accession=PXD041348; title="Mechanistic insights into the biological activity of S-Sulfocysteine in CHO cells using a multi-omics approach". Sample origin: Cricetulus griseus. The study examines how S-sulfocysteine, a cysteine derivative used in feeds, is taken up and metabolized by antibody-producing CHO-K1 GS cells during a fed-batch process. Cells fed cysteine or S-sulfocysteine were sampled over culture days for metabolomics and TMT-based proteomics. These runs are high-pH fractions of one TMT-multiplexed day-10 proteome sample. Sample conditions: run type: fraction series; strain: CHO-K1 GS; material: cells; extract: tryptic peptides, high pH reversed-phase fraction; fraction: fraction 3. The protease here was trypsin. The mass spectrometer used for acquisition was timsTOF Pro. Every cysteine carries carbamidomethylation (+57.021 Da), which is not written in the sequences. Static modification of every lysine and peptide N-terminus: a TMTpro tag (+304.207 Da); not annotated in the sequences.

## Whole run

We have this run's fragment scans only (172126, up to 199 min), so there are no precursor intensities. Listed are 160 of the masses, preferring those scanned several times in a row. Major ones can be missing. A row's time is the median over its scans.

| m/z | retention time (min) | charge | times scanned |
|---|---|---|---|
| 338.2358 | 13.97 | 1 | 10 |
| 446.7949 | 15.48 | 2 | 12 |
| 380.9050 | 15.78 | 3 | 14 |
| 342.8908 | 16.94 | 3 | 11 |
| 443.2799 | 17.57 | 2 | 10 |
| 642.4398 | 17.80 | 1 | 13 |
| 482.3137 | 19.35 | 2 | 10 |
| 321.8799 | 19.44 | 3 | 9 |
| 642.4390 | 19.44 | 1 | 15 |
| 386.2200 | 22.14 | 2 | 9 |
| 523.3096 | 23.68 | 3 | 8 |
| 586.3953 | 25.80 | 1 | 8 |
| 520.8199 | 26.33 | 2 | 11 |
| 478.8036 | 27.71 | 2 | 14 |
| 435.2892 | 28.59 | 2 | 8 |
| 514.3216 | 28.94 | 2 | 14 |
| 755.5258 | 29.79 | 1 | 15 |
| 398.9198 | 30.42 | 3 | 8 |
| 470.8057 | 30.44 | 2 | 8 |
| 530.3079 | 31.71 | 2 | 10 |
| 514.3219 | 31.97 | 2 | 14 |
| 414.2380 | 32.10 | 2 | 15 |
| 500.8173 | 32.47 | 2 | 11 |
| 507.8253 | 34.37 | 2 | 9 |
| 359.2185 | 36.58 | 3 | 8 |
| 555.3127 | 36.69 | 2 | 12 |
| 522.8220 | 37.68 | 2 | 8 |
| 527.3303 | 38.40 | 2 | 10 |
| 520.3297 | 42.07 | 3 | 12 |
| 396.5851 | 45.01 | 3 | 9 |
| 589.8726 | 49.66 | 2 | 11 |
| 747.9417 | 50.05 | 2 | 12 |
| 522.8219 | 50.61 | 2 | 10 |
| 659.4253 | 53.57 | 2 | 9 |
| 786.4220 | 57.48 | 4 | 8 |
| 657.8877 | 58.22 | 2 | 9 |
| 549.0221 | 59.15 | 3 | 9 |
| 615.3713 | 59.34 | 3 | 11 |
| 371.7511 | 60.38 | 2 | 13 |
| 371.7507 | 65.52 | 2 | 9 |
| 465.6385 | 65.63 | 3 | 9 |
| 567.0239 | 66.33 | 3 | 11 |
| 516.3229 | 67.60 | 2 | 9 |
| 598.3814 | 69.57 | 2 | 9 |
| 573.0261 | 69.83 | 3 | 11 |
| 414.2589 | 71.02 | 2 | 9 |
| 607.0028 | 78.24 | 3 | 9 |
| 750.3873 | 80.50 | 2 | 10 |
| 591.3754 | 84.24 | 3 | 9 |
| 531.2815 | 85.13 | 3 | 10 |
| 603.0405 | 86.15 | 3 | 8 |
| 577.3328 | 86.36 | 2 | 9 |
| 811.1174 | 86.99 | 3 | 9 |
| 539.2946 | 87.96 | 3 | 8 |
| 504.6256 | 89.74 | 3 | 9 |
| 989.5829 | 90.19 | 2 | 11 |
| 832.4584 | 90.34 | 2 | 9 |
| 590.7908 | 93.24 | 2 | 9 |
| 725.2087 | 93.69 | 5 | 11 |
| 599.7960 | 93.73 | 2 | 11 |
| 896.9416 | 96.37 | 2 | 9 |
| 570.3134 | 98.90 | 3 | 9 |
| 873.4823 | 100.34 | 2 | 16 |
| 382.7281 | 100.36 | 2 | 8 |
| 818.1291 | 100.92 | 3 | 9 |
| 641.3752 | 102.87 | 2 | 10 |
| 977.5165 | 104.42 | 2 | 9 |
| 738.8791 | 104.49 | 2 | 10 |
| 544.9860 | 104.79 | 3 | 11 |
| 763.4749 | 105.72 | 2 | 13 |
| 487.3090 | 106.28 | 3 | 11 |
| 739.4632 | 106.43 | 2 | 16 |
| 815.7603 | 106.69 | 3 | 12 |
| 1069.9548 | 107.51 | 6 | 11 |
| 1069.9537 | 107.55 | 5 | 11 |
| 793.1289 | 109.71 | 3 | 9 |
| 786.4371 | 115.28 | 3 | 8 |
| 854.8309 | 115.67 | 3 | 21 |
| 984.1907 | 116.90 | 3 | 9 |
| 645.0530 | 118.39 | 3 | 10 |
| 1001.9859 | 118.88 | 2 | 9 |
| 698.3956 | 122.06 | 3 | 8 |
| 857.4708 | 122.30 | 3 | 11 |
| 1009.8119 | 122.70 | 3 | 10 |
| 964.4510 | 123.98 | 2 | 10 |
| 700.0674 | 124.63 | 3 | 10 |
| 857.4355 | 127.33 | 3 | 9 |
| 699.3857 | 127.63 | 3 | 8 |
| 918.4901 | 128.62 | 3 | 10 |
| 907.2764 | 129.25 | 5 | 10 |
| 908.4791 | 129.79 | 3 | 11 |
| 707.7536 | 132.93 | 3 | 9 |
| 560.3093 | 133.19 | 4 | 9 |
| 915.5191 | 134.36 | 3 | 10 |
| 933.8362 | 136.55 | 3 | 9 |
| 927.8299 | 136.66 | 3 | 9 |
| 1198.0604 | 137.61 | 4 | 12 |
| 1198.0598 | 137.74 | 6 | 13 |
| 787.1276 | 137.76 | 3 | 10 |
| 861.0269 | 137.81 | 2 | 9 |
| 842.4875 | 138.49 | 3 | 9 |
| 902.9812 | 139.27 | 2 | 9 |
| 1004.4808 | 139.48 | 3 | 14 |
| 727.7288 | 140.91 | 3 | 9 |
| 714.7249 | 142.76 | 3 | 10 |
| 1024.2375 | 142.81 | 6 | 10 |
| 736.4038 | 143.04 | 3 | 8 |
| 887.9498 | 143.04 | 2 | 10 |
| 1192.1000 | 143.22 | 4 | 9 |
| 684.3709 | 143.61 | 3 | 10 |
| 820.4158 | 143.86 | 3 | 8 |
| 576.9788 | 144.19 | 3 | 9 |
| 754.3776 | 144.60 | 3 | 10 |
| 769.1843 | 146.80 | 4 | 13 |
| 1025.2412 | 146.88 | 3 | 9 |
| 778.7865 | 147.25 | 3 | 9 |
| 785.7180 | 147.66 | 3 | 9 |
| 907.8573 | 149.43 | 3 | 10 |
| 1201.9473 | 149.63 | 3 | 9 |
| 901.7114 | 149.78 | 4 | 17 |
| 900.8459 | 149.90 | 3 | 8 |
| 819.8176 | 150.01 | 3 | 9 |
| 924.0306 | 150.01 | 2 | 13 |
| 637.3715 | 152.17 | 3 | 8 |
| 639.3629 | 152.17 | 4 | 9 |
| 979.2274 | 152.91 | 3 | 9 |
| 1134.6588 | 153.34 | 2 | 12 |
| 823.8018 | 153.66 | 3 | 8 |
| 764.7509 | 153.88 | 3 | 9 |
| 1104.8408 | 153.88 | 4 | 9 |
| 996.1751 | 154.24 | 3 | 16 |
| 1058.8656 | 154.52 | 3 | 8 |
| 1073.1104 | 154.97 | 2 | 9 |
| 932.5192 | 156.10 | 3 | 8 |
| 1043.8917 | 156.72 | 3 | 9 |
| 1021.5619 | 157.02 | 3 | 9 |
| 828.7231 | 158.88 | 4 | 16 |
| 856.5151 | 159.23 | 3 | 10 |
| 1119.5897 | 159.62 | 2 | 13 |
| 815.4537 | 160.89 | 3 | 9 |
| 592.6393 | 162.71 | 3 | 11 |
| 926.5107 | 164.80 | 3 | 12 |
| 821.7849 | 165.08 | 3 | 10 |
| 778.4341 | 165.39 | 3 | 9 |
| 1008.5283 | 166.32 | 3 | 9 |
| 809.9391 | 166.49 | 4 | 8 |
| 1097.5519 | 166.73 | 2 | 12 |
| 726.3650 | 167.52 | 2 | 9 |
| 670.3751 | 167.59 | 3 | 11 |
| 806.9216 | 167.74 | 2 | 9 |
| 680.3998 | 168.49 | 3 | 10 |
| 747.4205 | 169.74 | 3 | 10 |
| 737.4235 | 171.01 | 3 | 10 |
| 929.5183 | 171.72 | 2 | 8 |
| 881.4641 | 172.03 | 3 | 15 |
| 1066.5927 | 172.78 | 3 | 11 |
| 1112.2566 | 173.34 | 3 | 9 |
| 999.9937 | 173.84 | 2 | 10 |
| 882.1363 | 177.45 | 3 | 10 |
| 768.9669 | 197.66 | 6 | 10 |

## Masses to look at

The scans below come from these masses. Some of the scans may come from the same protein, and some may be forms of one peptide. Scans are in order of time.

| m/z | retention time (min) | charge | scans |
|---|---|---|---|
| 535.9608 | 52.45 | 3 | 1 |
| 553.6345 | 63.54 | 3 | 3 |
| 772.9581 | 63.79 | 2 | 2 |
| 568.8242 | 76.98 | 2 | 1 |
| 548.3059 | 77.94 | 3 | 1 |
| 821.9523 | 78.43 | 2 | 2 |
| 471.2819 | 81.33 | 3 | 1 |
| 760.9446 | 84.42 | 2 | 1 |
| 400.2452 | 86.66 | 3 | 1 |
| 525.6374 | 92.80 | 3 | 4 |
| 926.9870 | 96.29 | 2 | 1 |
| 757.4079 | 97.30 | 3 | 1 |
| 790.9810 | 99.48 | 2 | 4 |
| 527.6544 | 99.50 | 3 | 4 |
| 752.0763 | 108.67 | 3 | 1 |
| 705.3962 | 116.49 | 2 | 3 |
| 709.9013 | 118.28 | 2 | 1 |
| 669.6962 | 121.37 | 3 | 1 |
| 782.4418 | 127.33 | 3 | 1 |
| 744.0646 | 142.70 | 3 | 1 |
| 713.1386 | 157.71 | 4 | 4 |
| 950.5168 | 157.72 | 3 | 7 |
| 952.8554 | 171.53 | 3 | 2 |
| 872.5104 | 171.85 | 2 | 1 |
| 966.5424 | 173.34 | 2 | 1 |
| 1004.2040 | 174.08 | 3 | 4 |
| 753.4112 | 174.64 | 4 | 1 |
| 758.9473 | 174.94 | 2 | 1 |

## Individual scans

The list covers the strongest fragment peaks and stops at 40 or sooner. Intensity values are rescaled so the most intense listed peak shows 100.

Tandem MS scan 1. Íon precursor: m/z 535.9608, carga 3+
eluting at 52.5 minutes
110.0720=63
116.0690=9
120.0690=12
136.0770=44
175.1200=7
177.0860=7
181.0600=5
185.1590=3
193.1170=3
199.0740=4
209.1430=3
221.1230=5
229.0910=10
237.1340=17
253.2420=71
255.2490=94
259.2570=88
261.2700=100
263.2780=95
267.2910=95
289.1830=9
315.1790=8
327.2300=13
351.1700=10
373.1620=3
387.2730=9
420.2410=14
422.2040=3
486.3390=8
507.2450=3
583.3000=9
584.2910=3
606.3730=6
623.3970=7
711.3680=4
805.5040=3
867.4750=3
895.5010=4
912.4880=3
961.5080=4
Candidate: DYQSGQHVIVR 0.99
Source protein: Vesicle-fusing ATPase (NSF, P18708)
Fragment matches: 110.0720 imm(H), 136.0770 imm(Y), 175.1200 y(1), 387.2730 y(3), 420.2410 b(1), 486.3390 y(4), 583.3000 b(2), 606.3730 y(5)-NH3, 623.3970 y(5), 711.3680 b(3), 895.5010 y(8)

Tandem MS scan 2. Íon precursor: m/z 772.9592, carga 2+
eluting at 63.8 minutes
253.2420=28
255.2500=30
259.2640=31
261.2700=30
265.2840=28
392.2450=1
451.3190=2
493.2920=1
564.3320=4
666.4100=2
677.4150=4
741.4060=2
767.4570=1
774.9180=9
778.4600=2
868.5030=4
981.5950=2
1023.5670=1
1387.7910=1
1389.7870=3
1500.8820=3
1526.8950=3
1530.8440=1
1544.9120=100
Candidate: STAITTGSAK 0.90
Source protein: HnRNP-associated with lethal yellow (Raly, G3HAN3)
Fragment matches: 392.2450 b(1), 451.3190 y(1), 493.2920 b(2), 564.3320 b(3), 666.4100 y(4), 677.4150 b(4), 767.4570 y(5), 778.4600 b(5), 868.5030 y(6), 981.5950 y(7), 1023.5670 b(8), 1544.9120 prec

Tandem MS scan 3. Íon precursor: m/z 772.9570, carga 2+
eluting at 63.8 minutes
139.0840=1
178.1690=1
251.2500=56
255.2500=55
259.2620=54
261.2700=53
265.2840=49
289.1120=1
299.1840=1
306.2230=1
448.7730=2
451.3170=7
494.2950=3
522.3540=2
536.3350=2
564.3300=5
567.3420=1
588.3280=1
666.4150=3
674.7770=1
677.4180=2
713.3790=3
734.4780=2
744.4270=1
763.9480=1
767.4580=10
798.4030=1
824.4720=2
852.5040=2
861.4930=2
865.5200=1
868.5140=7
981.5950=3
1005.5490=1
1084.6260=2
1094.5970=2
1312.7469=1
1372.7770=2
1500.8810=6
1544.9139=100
Same precursor as scan 2 and at about the same time. Shared peaks include scan 2's b(3), b(4), y(1), y(4), y(5), y(6) and y(7).
Candidate: STAITTGSAK 0.90
Source protein: HnRNP-associated with lethal yellow (Raly, G3HAN3)
Fragment matches: 451.3170 y(1), 522.3540 y(2), 536.3350 a(3), 564.3300 b(3), 666.4150 y(4), 677.4180 b(4), 763.9480 prec-H2O 2+, 767.4580 y(5), 861.4930 b(6)-H2O, 868.5140 y(6), 981.5950 y(7), 1005.5490 b(8)-H2O, 1094.5970 b(9), 1544.9139 prec

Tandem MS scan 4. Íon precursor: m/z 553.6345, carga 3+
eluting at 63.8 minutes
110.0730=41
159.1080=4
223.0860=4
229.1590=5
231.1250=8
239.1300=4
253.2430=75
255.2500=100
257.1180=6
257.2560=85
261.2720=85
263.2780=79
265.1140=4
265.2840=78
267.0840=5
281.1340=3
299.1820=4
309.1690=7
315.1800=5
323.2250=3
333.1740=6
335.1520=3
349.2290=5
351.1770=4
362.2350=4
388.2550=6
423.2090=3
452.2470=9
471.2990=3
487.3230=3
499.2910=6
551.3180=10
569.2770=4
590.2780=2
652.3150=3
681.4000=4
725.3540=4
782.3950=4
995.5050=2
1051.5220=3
Candidate: M(ox)VLAAAGGVEHQR 0.90
Source protein: Solute carrier family 26 member 6-like protein (H671_4g13293, A0A061I4F6)
Fragment matches: 110.0730 imm(H), 423.2090 y(3)-NH3, 452.2470 b(1), 487.3230 b(2)-CH4SO, 551.3180 b(2), 569.2770 y(4), 782.3950 y(7), 995.5050 y(10)

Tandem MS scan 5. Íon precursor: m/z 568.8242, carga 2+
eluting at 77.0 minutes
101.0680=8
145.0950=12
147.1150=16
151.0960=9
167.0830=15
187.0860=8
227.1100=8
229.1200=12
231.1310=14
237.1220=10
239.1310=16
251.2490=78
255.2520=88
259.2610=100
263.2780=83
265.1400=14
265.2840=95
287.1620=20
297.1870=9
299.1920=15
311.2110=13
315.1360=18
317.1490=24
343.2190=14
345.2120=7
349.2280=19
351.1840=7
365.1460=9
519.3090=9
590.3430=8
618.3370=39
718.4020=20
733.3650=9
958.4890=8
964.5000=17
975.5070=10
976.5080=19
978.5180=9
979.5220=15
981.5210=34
Candidate: VDAQMLR 0.90
Source protein: Solute carrier family 26 member 6-like protein (H671_4g13293, A0A061I4F6)
Fragment matches: 519.3090 b(2), 590.3430 b(3), 618.3370 y(5), 718.4020 b(4), 733.3650 y(6)

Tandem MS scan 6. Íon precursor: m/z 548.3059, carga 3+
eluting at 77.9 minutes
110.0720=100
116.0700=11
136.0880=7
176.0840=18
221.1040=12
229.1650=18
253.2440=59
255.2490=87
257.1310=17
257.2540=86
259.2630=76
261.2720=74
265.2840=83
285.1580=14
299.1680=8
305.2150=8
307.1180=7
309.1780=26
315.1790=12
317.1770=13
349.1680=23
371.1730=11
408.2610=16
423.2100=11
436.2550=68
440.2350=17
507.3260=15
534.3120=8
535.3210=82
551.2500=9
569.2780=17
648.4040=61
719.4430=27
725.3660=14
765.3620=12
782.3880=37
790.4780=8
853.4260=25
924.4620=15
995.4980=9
Relative to scan 4, this peptide measures about 15.99 Da lighter. The peaks in common include scan 4's y(4), y(7) and y(10). Moved by the same mass: that scan's b(1) to 436.2550, b(2) to 535.3210.
Candidate: MVLAAAGGVEHQR 0.99
Source protein: Solute carrier family 26 member 6-like protein (H671_4g13293, A0A061I4F6)
Fragment matches: 110.0720 imm(H), 305.2150 tag ion, 408.2610 a(1), 423.2100 y(3)-NH3, 436.2550 b(1), 440.2350 y(3), 507.3260 a(2), 535.3210 b(2), 569.2780 y(4), 648.4040 b(3), 719.4430 b(4), 725.3660 y(6), 765.3620 y(7)-NH3, 782.3880 y(7), 790.4780 b(5), 853.4260 y(8), 924.4620 y(9), 995.4980 y(10)

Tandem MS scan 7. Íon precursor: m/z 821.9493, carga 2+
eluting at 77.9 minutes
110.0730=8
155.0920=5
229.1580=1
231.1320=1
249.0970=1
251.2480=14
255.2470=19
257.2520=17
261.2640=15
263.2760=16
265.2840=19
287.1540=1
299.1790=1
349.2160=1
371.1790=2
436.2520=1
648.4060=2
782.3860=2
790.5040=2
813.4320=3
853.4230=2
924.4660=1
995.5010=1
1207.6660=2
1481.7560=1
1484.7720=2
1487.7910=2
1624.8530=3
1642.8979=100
The same neutral mass as scan 6, in a different charge state and at about the same time. The peaks in common include scan 6's b(1), b(3), y(7), y(8), y(9) and y(10).
Candidate: MVLAAAGGVEHQR 0.90
Source protein: Solute carrier family 26 member 6-like protein (H671_4g13293, A0A061I4F6)
Fragment matches: 110.0730 imm(H), 436.2520 b(1), 648.4060 b(3), 782.3860 y(7), 813.4320 prec-NH3 2+, 853.4230 y(8), 924.4660 y(9), 995.5010 y(10), 1207.6660 y(12), 1642.8979 prec

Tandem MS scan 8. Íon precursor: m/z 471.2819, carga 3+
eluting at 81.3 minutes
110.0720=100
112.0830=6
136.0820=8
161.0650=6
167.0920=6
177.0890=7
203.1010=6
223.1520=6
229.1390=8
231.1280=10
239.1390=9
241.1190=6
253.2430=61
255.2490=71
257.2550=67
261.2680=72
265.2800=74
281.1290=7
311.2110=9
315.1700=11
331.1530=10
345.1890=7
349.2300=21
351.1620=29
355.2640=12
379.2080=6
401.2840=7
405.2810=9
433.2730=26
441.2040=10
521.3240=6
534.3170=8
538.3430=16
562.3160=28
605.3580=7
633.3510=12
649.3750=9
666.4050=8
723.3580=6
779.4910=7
Candidate: QEALQHLIR 0.99
Source protein: Chromodomain-helicase-DNA-binding protein 1 (H671_2g6803, A0A061IDL6)
Fragment matches: 110.0720 imm(H), 379.2080 internal LQH, 401.2840 y(3), 405.2810 a(1), 433.2730 b(1), 521.3240 y(4)-NH3, 534.3170 a(2), 538.3430 y(4), 562.3160 b(2), 605.3580 a(3), 633.3510 b(3), 649.3750 y(5)-NH3, 666.4050 y(5), 779.4910 y(6)

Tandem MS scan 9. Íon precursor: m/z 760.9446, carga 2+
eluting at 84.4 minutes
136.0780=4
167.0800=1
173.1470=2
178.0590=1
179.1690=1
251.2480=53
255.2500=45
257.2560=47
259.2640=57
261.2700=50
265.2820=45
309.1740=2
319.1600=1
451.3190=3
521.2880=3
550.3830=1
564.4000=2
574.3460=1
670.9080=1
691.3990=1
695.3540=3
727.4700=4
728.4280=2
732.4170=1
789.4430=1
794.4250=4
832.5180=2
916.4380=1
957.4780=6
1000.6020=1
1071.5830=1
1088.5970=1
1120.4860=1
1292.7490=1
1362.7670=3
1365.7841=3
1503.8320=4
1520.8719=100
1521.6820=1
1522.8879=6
Candidate: TDSSVYLK 0.90
Source protein: Peter pan homolog (LOC100772531, A0A8C2M7D9)
Fragment matches: 136.0780 imm(Y), 451.3190 y(1), 521.2880 b(2), 564.4000 y(2), 695.3540 b(4), 727.4700 y(3), 794.4250 b(5), 957.4780 b(6), 1000.6020 y(6), 1520.8719 prec

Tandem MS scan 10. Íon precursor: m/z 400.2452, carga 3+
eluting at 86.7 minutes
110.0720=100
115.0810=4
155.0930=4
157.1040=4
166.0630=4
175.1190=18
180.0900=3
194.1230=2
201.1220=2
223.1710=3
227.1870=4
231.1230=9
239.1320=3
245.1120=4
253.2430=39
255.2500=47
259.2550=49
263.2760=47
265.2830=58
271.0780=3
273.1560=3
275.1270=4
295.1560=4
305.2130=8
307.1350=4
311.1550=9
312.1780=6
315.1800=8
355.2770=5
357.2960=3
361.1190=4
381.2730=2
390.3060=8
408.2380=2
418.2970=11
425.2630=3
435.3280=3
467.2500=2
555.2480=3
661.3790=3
Candidate: LQDLIHR 0.95
Source protein: Myotubularin-related protein 14 (Mtmr14, G3GX87)
Fragment matches: 110.0720 imm(H), 175.1190 y(1), 295.1560 y(2)-NH3, 305.2130 tag ion, 312.1780 y(2), 390.3060 a(1), 408.2380 y(3)-NH3, 418.2970 b(1), 425.2630 y(3), 661.3790 b(3)

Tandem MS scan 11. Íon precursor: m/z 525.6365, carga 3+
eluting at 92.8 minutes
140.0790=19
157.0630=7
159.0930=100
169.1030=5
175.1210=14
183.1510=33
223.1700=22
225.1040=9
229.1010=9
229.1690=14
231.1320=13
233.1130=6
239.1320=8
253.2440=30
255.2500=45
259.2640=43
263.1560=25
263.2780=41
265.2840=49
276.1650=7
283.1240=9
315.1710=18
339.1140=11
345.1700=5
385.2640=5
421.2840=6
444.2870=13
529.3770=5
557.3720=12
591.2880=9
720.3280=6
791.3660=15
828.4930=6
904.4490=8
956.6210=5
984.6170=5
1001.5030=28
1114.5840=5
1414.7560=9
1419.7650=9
Candidate: RIPLAEWETR 0.99
Source protein: Solute carrier family 26 member 6-like protein (H671_4g13293, A0A061I4F6)
Fragment matches: 159.0930 imm(W), 175.1210 y(1), 276.1650 y(2), 557.3720 b(2)-NH3, 591.2880 y(4), 720.3280 y(5), 791.3660 y(6), 904.4490 y(7), 956.6210 a(6), 984.6170 b(6), 1001.5030 y(8), 1114.5840 y(9)

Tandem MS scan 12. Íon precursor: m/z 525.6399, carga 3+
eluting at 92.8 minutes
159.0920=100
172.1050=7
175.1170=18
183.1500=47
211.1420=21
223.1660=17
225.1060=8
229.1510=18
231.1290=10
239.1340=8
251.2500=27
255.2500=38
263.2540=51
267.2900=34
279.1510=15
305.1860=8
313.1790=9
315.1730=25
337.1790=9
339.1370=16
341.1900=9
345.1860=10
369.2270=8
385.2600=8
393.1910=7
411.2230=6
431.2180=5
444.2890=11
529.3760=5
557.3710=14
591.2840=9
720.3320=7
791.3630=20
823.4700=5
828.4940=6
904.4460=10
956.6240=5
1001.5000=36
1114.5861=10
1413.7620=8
The same precursor as scan 11 and at about the same time. Shared peaks include scan 11's y(1), y(4), y(5), y(6), y(7), y(8) and y(9).
Candidate: RIPLAEWETR 0.99
Source protein: Solute carrier family 26 member 6-like protein (H671_4g13293, A0A061I4F6)
Fragment matches: 159.0920 imm(W), 175.1170 y(1), 411.2230 internal PLAE, 557.3710 b(2)-NH3, 591.2840 y(4), 720.3320 y(5), 791.3630 y(6), 904.4460 y(7), 1001.5000 y(8), 1114.5861 y(9)

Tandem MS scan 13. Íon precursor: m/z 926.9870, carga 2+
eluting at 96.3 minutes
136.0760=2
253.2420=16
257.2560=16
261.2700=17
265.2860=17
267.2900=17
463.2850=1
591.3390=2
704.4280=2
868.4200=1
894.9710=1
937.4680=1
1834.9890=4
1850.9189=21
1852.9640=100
Candidate: SAAGLPDYYCK 0.90
Source protein: Chromodomain-helicase-DNA-binding protein 1 (H671_2g6803, A0A061IDL6)
Fragment matches: 136.0760 imm(Y), 463.2850 b(2), 591.3390 b(4), 704.4280 b(5), 937.4680 y(4), 1852.9640 prec

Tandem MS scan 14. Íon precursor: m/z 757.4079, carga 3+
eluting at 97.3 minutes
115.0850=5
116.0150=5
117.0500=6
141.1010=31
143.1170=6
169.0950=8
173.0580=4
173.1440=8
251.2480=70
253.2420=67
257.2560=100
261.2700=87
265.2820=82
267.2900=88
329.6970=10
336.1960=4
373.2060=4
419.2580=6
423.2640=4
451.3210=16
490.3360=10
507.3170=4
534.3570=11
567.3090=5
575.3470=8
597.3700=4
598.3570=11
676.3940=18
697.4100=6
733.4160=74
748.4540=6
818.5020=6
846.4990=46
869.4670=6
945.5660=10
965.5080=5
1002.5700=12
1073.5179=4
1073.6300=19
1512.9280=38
Candidate: NVGTGLVGAPACGDVM(ox)K 0.99
Source protein: Iron-sulfur cluster assembly enzyme ISCU (Iscu, A0A8C2MLL3)
Fragment matches: 419.2580 b(1), 451.3210 y(1), 490.3360 a(2), 534.3570 y(2)-CH4SO, 575.3470 b(3), 598.3570 y(2), 676.3940 b(4), 733.4160 b(5), 748.4540 y(4)-CH4SO, 818.5020 a(6), 846.4990 b(6), 869.4670 y(5), 945.5660 b(7), 965.5080 y(6)-CH4SO, 1073.6300 b(9)

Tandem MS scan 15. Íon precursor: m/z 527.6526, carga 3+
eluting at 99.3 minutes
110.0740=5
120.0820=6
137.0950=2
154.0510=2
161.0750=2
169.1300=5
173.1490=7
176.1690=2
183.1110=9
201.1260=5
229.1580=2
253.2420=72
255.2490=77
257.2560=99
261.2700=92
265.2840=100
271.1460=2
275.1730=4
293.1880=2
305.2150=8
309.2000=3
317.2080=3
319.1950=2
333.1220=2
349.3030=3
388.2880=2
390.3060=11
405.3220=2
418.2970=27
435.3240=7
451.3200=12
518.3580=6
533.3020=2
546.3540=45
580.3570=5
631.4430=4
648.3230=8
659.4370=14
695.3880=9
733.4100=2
Candidate: LQIQVDEK 0.99
Source protein: Iron-sulfur cluster assembly enzyme ISCU (Iscu, A0A8C2MLL3)
Fragment matches: 305.2150 tag ion, 390.3060 a(1), 418.2970 b(1), 451.3200 y(1), 518.3580 a(2), 546.3540 b(2), 580.3570 y(2), 631.4430 a(3), 659.4370 b(3), 695.3880 y(3)

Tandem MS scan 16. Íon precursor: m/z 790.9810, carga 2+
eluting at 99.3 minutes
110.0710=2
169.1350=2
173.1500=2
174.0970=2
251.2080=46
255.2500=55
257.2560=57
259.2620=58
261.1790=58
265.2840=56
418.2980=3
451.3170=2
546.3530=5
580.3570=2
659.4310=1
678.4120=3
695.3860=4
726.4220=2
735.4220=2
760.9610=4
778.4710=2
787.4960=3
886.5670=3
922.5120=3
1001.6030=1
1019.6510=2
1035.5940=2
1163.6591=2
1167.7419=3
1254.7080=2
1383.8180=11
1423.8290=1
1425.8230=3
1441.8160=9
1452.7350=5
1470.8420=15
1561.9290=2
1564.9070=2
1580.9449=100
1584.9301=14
Same neutral mass as scan 15, in a different charge state and at about the same time. The peaks in common include that scan's b(1), b(2), b(3), y(1), y(2) and y(3).
Candidate: LQIQVDEK 0.90
Source protein: Iron-sulfur cluster assembly enzyme ISCU (Iscu, A0A8C2MLL3)
Fragment matches: 418.2980 b(1), 451.3170 y(1), 546.3530 b(2), 580.3570 y(2), 659.4310 b(3), 695.3860 y(3), 787.4960 b(4), 886.5670 b(5), 922.5120 y(5), 1001.6030 b(6), 1035.5940 y(6), 1163.6591 y(7), 1580.9449 prec

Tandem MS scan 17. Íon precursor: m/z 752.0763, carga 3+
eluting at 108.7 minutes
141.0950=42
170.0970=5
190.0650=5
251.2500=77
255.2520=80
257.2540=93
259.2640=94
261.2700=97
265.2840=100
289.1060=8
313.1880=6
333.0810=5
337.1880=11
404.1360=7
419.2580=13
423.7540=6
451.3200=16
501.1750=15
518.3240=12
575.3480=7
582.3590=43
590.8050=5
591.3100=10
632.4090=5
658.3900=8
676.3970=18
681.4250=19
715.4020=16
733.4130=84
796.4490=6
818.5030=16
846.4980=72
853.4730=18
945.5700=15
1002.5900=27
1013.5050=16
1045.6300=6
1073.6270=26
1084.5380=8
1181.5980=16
Compared with scan 14, this peptide measures about 15.99 Da lighter. Shared peaks include scan 14's b(1), b(3), b(4), b(5), b(6), b(7), b(9) and y(1). Shifted by that mass: that scan's y(2) to 582.3590, y(5) to 853.4730.
Candidate: NVGTGLVGAPACGDVMK 0.99
Source protein: Iron-sulfur cluster assembly enzyme ISCU (Iscu, A0A8C2MLL3)
Fragment matches: 419.2580 b(1), 451.3200 y(1), 501.1750 internal PACGD, 518.3240 b(2), 575.3480 b(3), 582.3590 y(2), 591.3100 y(8) 2+, 658.3900 b(4)-H2O, 676.3970 b(4), 681.4250 y(3), 715.4020 b(5)-H2O, 733.4130 b(5), 796.4490 y(4), 818.5030 a(6), 846.4980 b(6), 853.4730 y(5), 945.5700 b(7), 1002.5900 b(8), 1013.5050 y(6), 1045.6300 a(9), 1073.6270 b(9), 1084.5380 y(7), 1181.5980 y(8)

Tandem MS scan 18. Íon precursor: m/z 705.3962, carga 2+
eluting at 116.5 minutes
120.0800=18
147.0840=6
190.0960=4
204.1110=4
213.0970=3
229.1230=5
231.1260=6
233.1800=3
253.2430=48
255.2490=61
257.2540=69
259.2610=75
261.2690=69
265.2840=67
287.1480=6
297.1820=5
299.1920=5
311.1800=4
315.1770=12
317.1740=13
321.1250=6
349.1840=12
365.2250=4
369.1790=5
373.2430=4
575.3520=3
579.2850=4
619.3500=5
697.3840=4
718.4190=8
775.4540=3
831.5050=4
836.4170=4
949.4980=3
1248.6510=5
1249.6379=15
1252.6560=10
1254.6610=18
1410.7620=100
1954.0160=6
Candidate: QWVIQEFR 0.90
Source protein: Protein farnesyltransferase/geranylgeranyltransferase type-1 subunit alpha (Fnta, A0A8C2MAW8)
Fragment matches: 120.0800 imm(F), 579.2850 y(4), 619.3500 b(2), 718.4190 b(3), 831.5050 b(4)

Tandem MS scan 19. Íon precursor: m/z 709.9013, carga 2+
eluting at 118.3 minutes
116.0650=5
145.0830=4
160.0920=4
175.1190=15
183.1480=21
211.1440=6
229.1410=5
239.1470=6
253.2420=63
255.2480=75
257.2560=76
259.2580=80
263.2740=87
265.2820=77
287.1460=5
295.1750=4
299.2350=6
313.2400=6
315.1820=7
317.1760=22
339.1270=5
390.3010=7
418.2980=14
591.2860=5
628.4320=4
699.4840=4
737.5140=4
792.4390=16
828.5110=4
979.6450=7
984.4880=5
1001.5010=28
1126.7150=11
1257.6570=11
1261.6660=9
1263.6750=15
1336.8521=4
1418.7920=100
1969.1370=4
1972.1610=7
Compared with scan 11, this peptide measures about 156.10 Da lighter. The peaks in common include scan 11's y(1), y(4) and y(8). Moved by the same mass: scan 11's b(6) to 828.5110 (b(5) here).
Candidate: IPLAEWETR 0.90
Source protein: Solute carrier family 26 member 6-like protein (H671_4g13293, A0A061I4F6)
Fragment matches: 175.1190 y(1), 390.3010 a(1), 418.2980 b(1), 591.2860 y(4), 628.4320 b(3), 828.5110 b(5), 1001.5010 y(8), 1418.7920 prec

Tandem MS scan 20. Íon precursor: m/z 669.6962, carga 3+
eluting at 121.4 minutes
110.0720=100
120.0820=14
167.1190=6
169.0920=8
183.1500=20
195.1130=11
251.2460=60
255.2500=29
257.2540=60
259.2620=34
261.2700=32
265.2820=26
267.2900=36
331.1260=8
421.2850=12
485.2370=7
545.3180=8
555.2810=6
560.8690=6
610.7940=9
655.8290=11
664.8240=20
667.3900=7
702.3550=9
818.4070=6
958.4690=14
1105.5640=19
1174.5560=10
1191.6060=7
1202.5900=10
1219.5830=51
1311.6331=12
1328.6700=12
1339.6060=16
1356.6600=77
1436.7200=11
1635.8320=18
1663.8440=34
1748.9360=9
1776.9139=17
Candidate: MHEQQFNHPPLLVL 0.95
Source protein: Peter pan homolog (LOC100772531, A0A8C2M7D9)
Fragment matches: 110.0720 imm(H), 120.0820 imm(F), 167.1190 internal PP-CO, 195.1130 internal PP, 545.3180 a(2), 702.3550 b(3), 958.4690 b(5), 1219.5830 b(7), 1339.6060 b(8)-NH3, 1356.6600 b(8), 1635.8320 a(11), 1663.8440 b(11), 1776.9139 b(12)

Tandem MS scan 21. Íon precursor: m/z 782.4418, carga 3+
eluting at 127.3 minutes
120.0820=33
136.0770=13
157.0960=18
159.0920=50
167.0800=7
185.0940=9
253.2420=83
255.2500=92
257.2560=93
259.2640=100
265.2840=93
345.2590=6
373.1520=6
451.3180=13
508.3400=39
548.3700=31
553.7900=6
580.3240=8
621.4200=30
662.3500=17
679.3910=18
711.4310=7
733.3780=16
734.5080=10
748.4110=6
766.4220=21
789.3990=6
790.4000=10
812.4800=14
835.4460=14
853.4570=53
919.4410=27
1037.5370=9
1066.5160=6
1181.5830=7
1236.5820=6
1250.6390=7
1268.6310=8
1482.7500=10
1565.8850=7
Candidate: TSSVSSPSSGSLTELLGK 0.99
Source protein: FAST kinase domain-containing protein 4 (Tbrg4, G3HMC7)
Fragment matches: 451.3180 y(1), 508.3400 y(2), 580.3240 b(3), 621.4200 y(3), 679.3910 b(4), 734.5080 y(4), 748.4110 b(5)-H2O, 766.4220 b(5), 835.4460 b(6)-H2O, 853.4570 b(6), 1037.5370 b(8), 1181.5830 b(10), 1268.6310 b(11), 1482.7500 b(13)

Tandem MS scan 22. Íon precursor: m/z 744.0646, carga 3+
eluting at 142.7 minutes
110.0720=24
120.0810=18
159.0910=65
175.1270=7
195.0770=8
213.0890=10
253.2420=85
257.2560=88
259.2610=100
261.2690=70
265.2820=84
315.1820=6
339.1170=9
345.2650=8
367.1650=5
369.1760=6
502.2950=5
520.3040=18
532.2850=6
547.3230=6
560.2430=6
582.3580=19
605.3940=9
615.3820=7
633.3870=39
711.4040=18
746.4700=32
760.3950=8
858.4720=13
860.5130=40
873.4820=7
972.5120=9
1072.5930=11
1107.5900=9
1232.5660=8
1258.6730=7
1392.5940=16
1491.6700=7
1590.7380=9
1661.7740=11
Candidate: QSIINPDWNFEKM 0.99
Source protein: Vesicle-fusing ATPase (NSF, P18708)
Fragment matches: 120.0810 imm(F), 159.0910 imm(W), 502.2950 b(2)-H2O, 520.3040 b(2), 582.3580 y(2), 605.3940 a(3), 615.3820 b(3)-H2O, 633.3870 b(3), 711.4040 y(3), 746.4700 b(4), 858.4720 y(4), 860.5130 b(5), 972.5120 y(5), 1072.5930 b(7), 1258.6730 b(8)

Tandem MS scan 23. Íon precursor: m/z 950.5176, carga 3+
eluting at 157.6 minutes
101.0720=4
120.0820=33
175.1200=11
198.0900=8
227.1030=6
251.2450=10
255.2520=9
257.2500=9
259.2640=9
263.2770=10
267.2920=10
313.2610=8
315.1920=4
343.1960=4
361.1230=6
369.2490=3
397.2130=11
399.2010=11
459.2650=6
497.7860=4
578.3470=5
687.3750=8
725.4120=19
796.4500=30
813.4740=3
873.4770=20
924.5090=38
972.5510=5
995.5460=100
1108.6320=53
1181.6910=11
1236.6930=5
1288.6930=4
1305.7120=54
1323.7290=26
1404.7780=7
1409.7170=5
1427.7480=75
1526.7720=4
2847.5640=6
Candidate: TATFAQALQSVPETQVSVLDNGLR 0.99
Source protein: Solute carrier family 26 member 6-like protein (H671_4g13293, A0A061I4F6)
Fragment matches: 101.0720 imm(Q), 120.0820 imm(F), 175.1200 y(1), 227.1030 internal PE, 459.2650 y(4), 578.3470 b(3), 687.3750 y(6), 725.4120 b(4), 796.4500 b(5), 873.4770 y(8), 924.5090 b(6), 972.5510 y(9), 995.5460 b(7), 1108.6320 b(8), 1236.6930 b(9), 1305.7120 b(10)-H2O, 1323.7290 b(10), 1404.7780 b(11)-H2O, 1409.7170 y(13)-H2O, 1427.7480 y(13)

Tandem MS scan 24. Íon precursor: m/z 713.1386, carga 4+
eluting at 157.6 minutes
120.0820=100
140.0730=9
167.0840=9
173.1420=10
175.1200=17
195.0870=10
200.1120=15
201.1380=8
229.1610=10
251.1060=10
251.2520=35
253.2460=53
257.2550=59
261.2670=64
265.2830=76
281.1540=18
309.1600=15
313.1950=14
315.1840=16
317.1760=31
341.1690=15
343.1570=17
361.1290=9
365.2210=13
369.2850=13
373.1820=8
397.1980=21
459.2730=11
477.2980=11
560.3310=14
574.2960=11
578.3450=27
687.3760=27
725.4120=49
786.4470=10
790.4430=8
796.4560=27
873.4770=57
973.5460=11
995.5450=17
The same neutral mass as scan 23, in a different charge state and at about the same time. The peaks in common include scan 23's b(3), b(4), b(5), b(7), y(1), y(4), y(6) and y(8).
Candidate: TATFAQALQSVPETQVSVLDNGLR 0.90
Source protein: Solute carrier family 26 member 6-like protein (H671_4g13293, A0A061I4F6)
Fragment matches: 120.0820 imm(F), 175.1200 y(1), 459.2730 y(4), 477.2980 b(2), 560.3310 b(3)-H2O, 574.2960 y(5), 578.3450 b(3), 687.3760 y(6), 725.4120 b(4), 786.4470 y(7), 796.4560 b(5), 873.4770 y(8), 995.5450 b(7)

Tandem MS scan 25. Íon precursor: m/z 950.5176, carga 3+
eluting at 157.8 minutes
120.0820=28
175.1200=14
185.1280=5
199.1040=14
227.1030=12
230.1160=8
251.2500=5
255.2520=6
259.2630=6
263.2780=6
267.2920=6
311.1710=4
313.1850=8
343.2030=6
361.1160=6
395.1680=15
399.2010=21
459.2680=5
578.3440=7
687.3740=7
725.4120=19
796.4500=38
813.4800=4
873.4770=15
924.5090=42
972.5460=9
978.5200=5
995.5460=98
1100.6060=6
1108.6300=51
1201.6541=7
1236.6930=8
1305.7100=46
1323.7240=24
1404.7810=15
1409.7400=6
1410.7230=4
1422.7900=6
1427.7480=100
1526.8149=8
The same precursor as scan 23 and at about the same time. Recurring here: that scan's b(9), b(10), y(1), y(4), y(6), y(8), y(9) and y(13).
Candidate: TATFAQALQSVPETQVSVLDNGLR 0.99
Source protein: Solute carrier family 26 member 6-like protein (H671_4g13293, A0A061I4F6)
Fragment matches: 120.0820 imm(F), 175.1200 y(1), 185.1280 internal AL, 227.1030 internal PE, 313.1850 internal QAL, 459.2680 y(4), 578.3440 b(3), 687.3740 y(6), 725.4120 b(4), 796.4500 b(5), 873.4770 y(8), 924.5090 b(6), 972.5460 y(9), 978.5200 b(7)-NH3, 995.5460 b(7), 1100.6060 y(10), 1108.6300 b(8), 1201.6541 y(11), 1236.6930 b(9), 1305.7100 b(10)-H2O, 1323.7240 b(10), 1404.7810 b(11)-H2O, 1409.7400 y(13)-H2O, 1410.7230 y(13)-NH3, 1422.7900 b(11), 1427.7480 y(13), 1526.8149 y(14)

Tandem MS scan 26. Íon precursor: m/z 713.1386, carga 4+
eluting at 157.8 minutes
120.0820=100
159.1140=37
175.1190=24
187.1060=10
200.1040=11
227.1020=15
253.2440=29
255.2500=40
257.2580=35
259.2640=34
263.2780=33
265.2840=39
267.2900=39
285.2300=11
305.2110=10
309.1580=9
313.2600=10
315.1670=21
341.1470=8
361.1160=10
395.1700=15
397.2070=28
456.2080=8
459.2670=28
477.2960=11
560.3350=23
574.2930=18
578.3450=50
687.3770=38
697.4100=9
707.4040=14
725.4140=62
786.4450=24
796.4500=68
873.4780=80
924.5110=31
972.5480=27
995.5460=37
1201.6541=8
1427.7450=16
Same precursor as scan 24 and at about the same time. The peaks in common include that scan's b(5), b(7), y(1), y(4), y(5), y(6), y(7) and y(8).
Candidate: TATFAQALQSVPETQVSVLDNGLR 0.99
Source protein: Solute carrier family 26 member 6-like protein (H671_4g13293, A0A061I4F6)
Fragment matches: 120.0820 imm(F), 159.1140 internal SV-CO, 175.1190 y(1), 187.1060 internal SV, 200.1040 internal AQ, 227.1020 internal PE, 305.2110 tag ion, 315.1670 internal QSV, 456.2080 internal PETQ, 459.2670 y(4), 477.2960 b(2), 560.3350 b(3)-H2O, 574.2930 y(5), 578.3450 b(3), 687.3770 y(6), 707.4040 b(4)-H2O, 725.4140 b(4), 786.4450 y(7), 796.4500 b(5), 873.4780 y(8), 924.5110 b(6), 972.5480 y(9), 995.5460 b(7), 1201.6541 y(11), 1427.7450 y(13)

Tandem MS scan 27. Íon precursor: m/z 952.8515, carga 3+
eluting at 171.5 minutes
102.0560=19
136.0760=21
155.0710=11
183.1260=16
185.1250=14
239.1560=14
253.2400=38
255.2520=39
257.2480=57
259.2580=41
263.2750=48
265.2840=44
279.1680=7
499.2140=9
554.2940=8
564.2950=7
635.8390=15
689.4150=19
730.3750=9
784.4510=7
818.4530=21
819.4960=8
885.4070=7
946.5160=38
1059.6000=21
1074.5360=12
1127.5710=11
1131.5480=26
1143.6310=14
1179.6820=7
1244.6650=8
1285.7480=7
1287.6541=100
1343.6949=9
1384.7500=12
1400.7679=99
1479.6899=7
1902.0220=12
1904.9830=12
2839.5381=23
Candidate: IDGVEQLNNILVIGMTNRPDLID 0.90
Source protein: Vesicle-fusing ATPase (NSF, P18708)
Fragment matches: 102.0560 imm(E), 689.4150 b(4), 818.4530 b(5), 946.5160 b(6), 1059.6000 b(7), 1074.5360 y(9), 1131.5480 y(10), 1343.6949 y(12), 1400.7679 b(10)

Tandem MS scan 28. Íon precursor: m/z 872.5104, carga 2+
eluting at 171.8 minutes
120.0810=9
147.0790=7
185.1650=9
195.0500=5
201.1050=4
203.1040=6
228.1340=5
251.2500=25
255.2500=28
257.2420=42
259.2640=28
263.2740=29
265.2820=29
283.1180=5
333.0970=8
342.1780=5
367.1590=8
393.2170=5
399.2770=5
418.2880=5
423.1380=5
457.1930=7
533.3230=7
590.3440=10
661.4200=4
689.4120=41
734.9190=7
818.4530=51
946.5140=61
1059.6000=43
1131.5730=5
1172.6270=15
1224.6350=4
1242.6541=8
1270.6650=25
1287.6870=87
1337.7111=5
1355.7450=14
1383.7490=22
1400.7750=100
Relative to scan 27, the neutral mass is about 1112.53 Da lighter. The peaks in common include that scan's b(4), b(5), b(6), b(7) and b(10).
Candidate: IDGVEQLNNILVI 0.99
Source protein: Vesicle-fusing ATPase (NSF, P18708)
Fragment matches: 228.1340 internal LN, 342.1780 internal LNN, 533.3230 b(2), 590.3440 b(3), 661.4200 a(4), 689.4120 b(4), 818.4530 b(5), 946.5140 b(6), 1059.6000 b(7), 1270.6650 b(9)-NH3, 1287.6870 b(9), 1383.7490 b(10)-NH3, 1400.7750 b(10)

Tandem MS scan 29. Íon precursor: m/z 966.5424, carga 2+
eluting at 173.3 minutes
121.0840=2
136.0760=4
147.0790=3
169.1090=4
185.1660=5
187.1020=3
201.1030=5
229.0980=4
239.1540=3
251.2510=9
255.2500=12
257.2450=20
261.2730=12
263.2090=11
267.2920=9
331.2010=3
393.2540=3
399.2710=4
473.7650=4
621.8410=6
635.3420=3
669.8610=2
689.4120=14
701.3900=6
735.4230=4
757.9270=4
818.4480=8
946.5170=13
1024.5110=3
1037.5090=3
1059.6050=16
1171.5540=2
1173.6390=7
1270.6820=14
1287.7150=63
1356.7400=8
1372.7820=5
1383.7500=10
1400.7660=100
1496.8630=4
Compared with scan 28, the neutral mass is about 188.06 Da heavier. Recurring here: that scan's b(4), b(5), b(6), b(7) and b(10).
Candidate: IDGVEQLNNILVIGM 0.80; or another sequence or form 0.20
Source protein: Vesicle-fusing ATPase (NSF, P18708), if the peptide is right
Fragment matches: 689.4120 b(4), 818.4480 b(5), 946.5170 b(6), 1059.6050 b(7), 1173.6390 b(8), 1383.7500 b(10)-NH3, 1400.7660 b(10)

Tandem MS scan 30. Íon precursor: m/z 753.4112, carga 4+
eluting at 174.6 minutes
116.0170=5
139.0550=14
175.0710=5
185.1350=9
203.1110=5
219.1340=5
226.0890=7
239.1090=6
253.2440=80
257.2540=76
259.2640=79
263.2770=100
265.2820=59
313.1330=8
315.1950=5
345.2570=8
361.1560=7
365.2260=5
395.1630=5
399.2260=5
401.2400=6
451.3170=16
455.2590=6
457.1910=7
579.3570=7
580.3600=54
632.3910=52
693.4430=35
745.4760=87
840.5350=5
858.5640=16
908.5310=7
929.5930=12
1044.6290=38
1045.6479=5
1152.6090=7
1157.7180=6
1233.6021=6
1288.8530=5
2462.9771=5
Candidate: VVELLADIVQNCSLEDSQIEK 0.99
Source protein: Solute carrier family 26 member 6-like protein (H671_4g13293, A0A061I4F6)
Fragment matches: 451.3170 y(1), 455.2590 internal IVQN, 580.3600 y(2), 632.3910 b(3), 693.4430 y(3), 745.4760 b(4), 858.5640 b(5), 908.5310 y(5), 929.5930 b(6), 1044.6290 b(7), 1152.6090 y(7), 1157.7180 b(8)

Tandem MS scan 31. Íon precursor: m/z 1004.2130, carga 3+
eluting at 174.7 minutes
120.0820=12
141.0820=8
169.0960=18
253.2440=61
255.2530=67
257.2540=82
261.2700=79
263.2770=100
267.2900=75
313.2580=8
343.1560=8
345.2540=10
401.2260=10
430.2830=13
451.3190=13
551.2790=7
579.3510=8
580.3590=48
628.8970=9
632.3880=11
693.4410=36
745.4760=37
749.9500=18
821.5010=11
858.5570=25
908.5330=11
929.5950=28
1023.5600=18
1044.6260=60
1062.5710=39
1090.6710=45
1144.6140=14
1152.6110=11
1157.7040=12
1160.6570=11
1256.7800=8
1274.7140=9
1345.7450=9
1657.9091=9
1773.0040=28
Same neutral mass as scan 30, at another charge and at about the same time. The peaks in common include that scan's b(6), b(7), b(8), y(1), y(2), y(3), y(5) and y(7).
Candidate: VVELLADIVQNCSLEDSQIEK 0.99
Source protein: Solute carrier family 26 member 6-like protein (H671_4g13293, A0A061I4F6)
Fragment matches: 451.3190 y(1), 580.3590 y(2), 632.3880 b(3), 693.4410 y(3), 745.4760 b(4), 821.5010 y(4), 858.5570 b(5), 908.5330 y(5), 929.5950 b(6), 1023.5600 y(6), 1044.6260 b(7), 1152.6110 y(7), 1157.7040 b(8), 1256.7800 b(9)
Another precursor seems to contribute: EATTLANGVLASLNLPAAIEDVSGDTVPQSILTK (4+), giving 1062.5710 b(8), 1090.6710 y(7), 1274.7140 b(10), 1773.0040 b(15)

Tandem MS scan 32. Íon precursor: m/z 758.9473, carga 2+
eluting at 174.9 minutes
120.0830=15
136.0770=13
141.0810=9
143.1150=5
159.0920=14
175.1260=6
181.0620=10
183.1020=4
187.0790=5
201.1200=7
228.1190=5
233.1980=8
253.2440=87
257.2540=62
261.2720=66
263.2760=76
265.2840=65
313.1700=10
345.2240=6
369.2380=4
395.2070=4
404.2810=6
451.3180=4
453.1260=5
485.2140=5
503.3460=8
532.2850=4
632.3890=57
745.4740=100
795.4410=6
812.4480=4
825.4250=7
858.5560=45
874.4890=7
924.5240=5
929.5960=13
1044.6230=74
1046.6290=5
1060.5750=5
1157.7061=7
Compared with scan 30, the neutral mass is about 1493.74 Da lighter. Shared peaks include scan 30's b(3), b(4), b(5), b(6), b(7) and b(8).
Candidate: VVELLADIVQN 0.99
Source protein: Solute carrier family 26 member 6-like protein (H671_4g13293, A0A061I4F6)
Fragment matches: 404.2810 b(1), 503.3460 b(2), 632.3890 b(3), 745.4740 b(4), 858.5560 b(5), 929.5960 b(6), 1044.6230 b(7), 1157.7061 b(8)

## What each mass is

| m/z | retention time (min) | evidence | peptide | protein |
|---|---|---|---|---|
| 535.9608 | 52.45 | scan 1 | DYQSGQHVIVR | NSF |
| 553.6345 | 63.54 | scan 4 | M(ox)VLAAAGGVEHQR | Solute carrier family 26 member 6-like protein (A0A061I4F6) |
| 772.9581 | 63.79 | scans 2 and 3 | STAITTGSAK | Raly |
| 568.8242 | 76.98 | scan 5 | VDAQMLR | Solute carrier family 26 member 6-like protein (A0A061I4F6) |
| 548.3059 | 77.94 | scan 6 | MVLAAAGGVEHQR | Solute carrier family 26 member 6-like protein (A0A061I4F6) |
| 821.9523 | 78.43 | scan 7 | MVLAAAGGVEHQR | Solute carrier family 26 member 6-like protein (A0A061I4F6) |
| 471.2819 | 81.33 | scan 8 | QEALQHLIR | Chromodomain-helicase-DNA-binding protein 1 (A0A061IDL6) |
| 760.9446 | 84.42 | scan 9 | TDSSVYLK | Peter pan homolog (A0A8C2M7D9) |
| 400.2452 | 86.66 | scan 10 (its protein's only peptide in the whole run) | LQDLIHR | Mtmr14 (rests on one peptide) |
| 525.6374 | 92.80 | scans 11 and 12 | RIPLAEWETR | Solute carrier family 26 member 6-like protein (A0A061I4F6) |
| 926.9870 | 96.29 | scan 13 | SAAGLPDYYCK | Chromodomain-helicase-DNA-binding protein 1 (A0A061IDL6) |
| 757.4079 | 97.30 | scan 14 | NVGTGLVGAPACGDVM(ox)K | Iscu |
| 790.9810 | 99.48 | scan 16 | LQIQVDEK | Iscu |
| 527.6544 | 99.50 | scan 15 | LQIQVDEK | Iscu |
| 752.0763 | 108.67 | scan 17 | NVGTGLVGAPACGDVMK | Iscu |
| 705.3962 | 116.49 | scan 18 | QWVIQEFR | Fnta |
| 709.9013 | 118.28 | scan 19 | IPLAEWETR | Solute carrier family 26 member 6-like protein (A0A061I4F6) |
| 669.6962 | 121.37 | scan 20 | MHEQQFNHPPLLVL | Peter pan homolog (A0A8C2M7D9) |
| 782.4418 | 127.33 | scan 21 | TSSVSSPSSGSLTELLGK | Tbrg4 |
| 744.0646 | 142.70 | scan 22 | QSIINPDWNFEKM | NSF |
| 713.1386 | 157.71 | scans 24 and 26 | TATFAQALQSVPETQVSVLDNGLR | Solute carrier family 26 member 6-like protein (A0A061I4F6) |
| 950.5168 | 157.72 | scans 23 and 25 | TATFAQALQSVPETQVSVLDNGLR | Solute carrier family 26 member 6-like protein (A0A061I4F6) |
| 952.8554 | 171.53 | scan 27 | IDGVEQLNNILVIGMTNRPDLID | NSF |
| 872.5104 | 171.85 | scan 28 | IDGVEQLNNILVI | NSF |
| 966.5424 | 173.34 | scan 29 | IDGVEQLNNILVIGM (uncertain) | NSF, if the peptide is right |
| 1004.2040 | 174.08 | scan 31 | VVELLADIVQNCSLEDSQIEK | Solute carrier family 26 member 6-like protein (A0A061I4F6) |
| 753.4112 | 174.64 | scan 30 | VVELLADIVQNCSLEDSQIEK | Solute carrier family 26 member 6-like protein (A0A061I4F6) |
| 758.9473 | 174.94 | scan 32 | VVELLADIVQN | Solute carrier family 26 member 6-like protein (A0A061I4F6) |

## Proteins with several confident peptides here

- Scans 1, 22, 27 and 28: 4 peptides of Vesicle-fusing ATPase (NSF, P18708). These scans cover residues 28-38, 206-218 and 358-380 of its 744 residues. Scan 29 may belong here too.
- Scans 4, 5, 6, 7, 11, 12, 19, 23, 24, 25, 26, 30, 31 and 32: 7 peptides of Solute carrier family 26 member 6-like protein (H671_4g13293, A0A061I4F6). These scans cover residues 916-939, 995-1015, 1081-1093, 1275-1284 and 1288-1294 of its 1332 residues.
- Scans 8 and 13: 2 peptides of Chromodomain-helicase-DNA-binding protein 1 (H671_2g6803, A0A061IDL6). These scans cover residues 400-410 and 775-783 of its 1732 residues.
- Scans 9 and 20: 2 peptides of Peter pan homolog (LOC100772531, A0A8C2M7D9). These scans cover residues 91-98 and 130-143 of its 469 residues.
- Scans 14, 15, 16 and 17: 2 peptides of Iron-sulfur cluster assembly enzyme ISCU (Iscu, A0A8C2MLL3). These scans cover residues 58-82 of its 178 residues.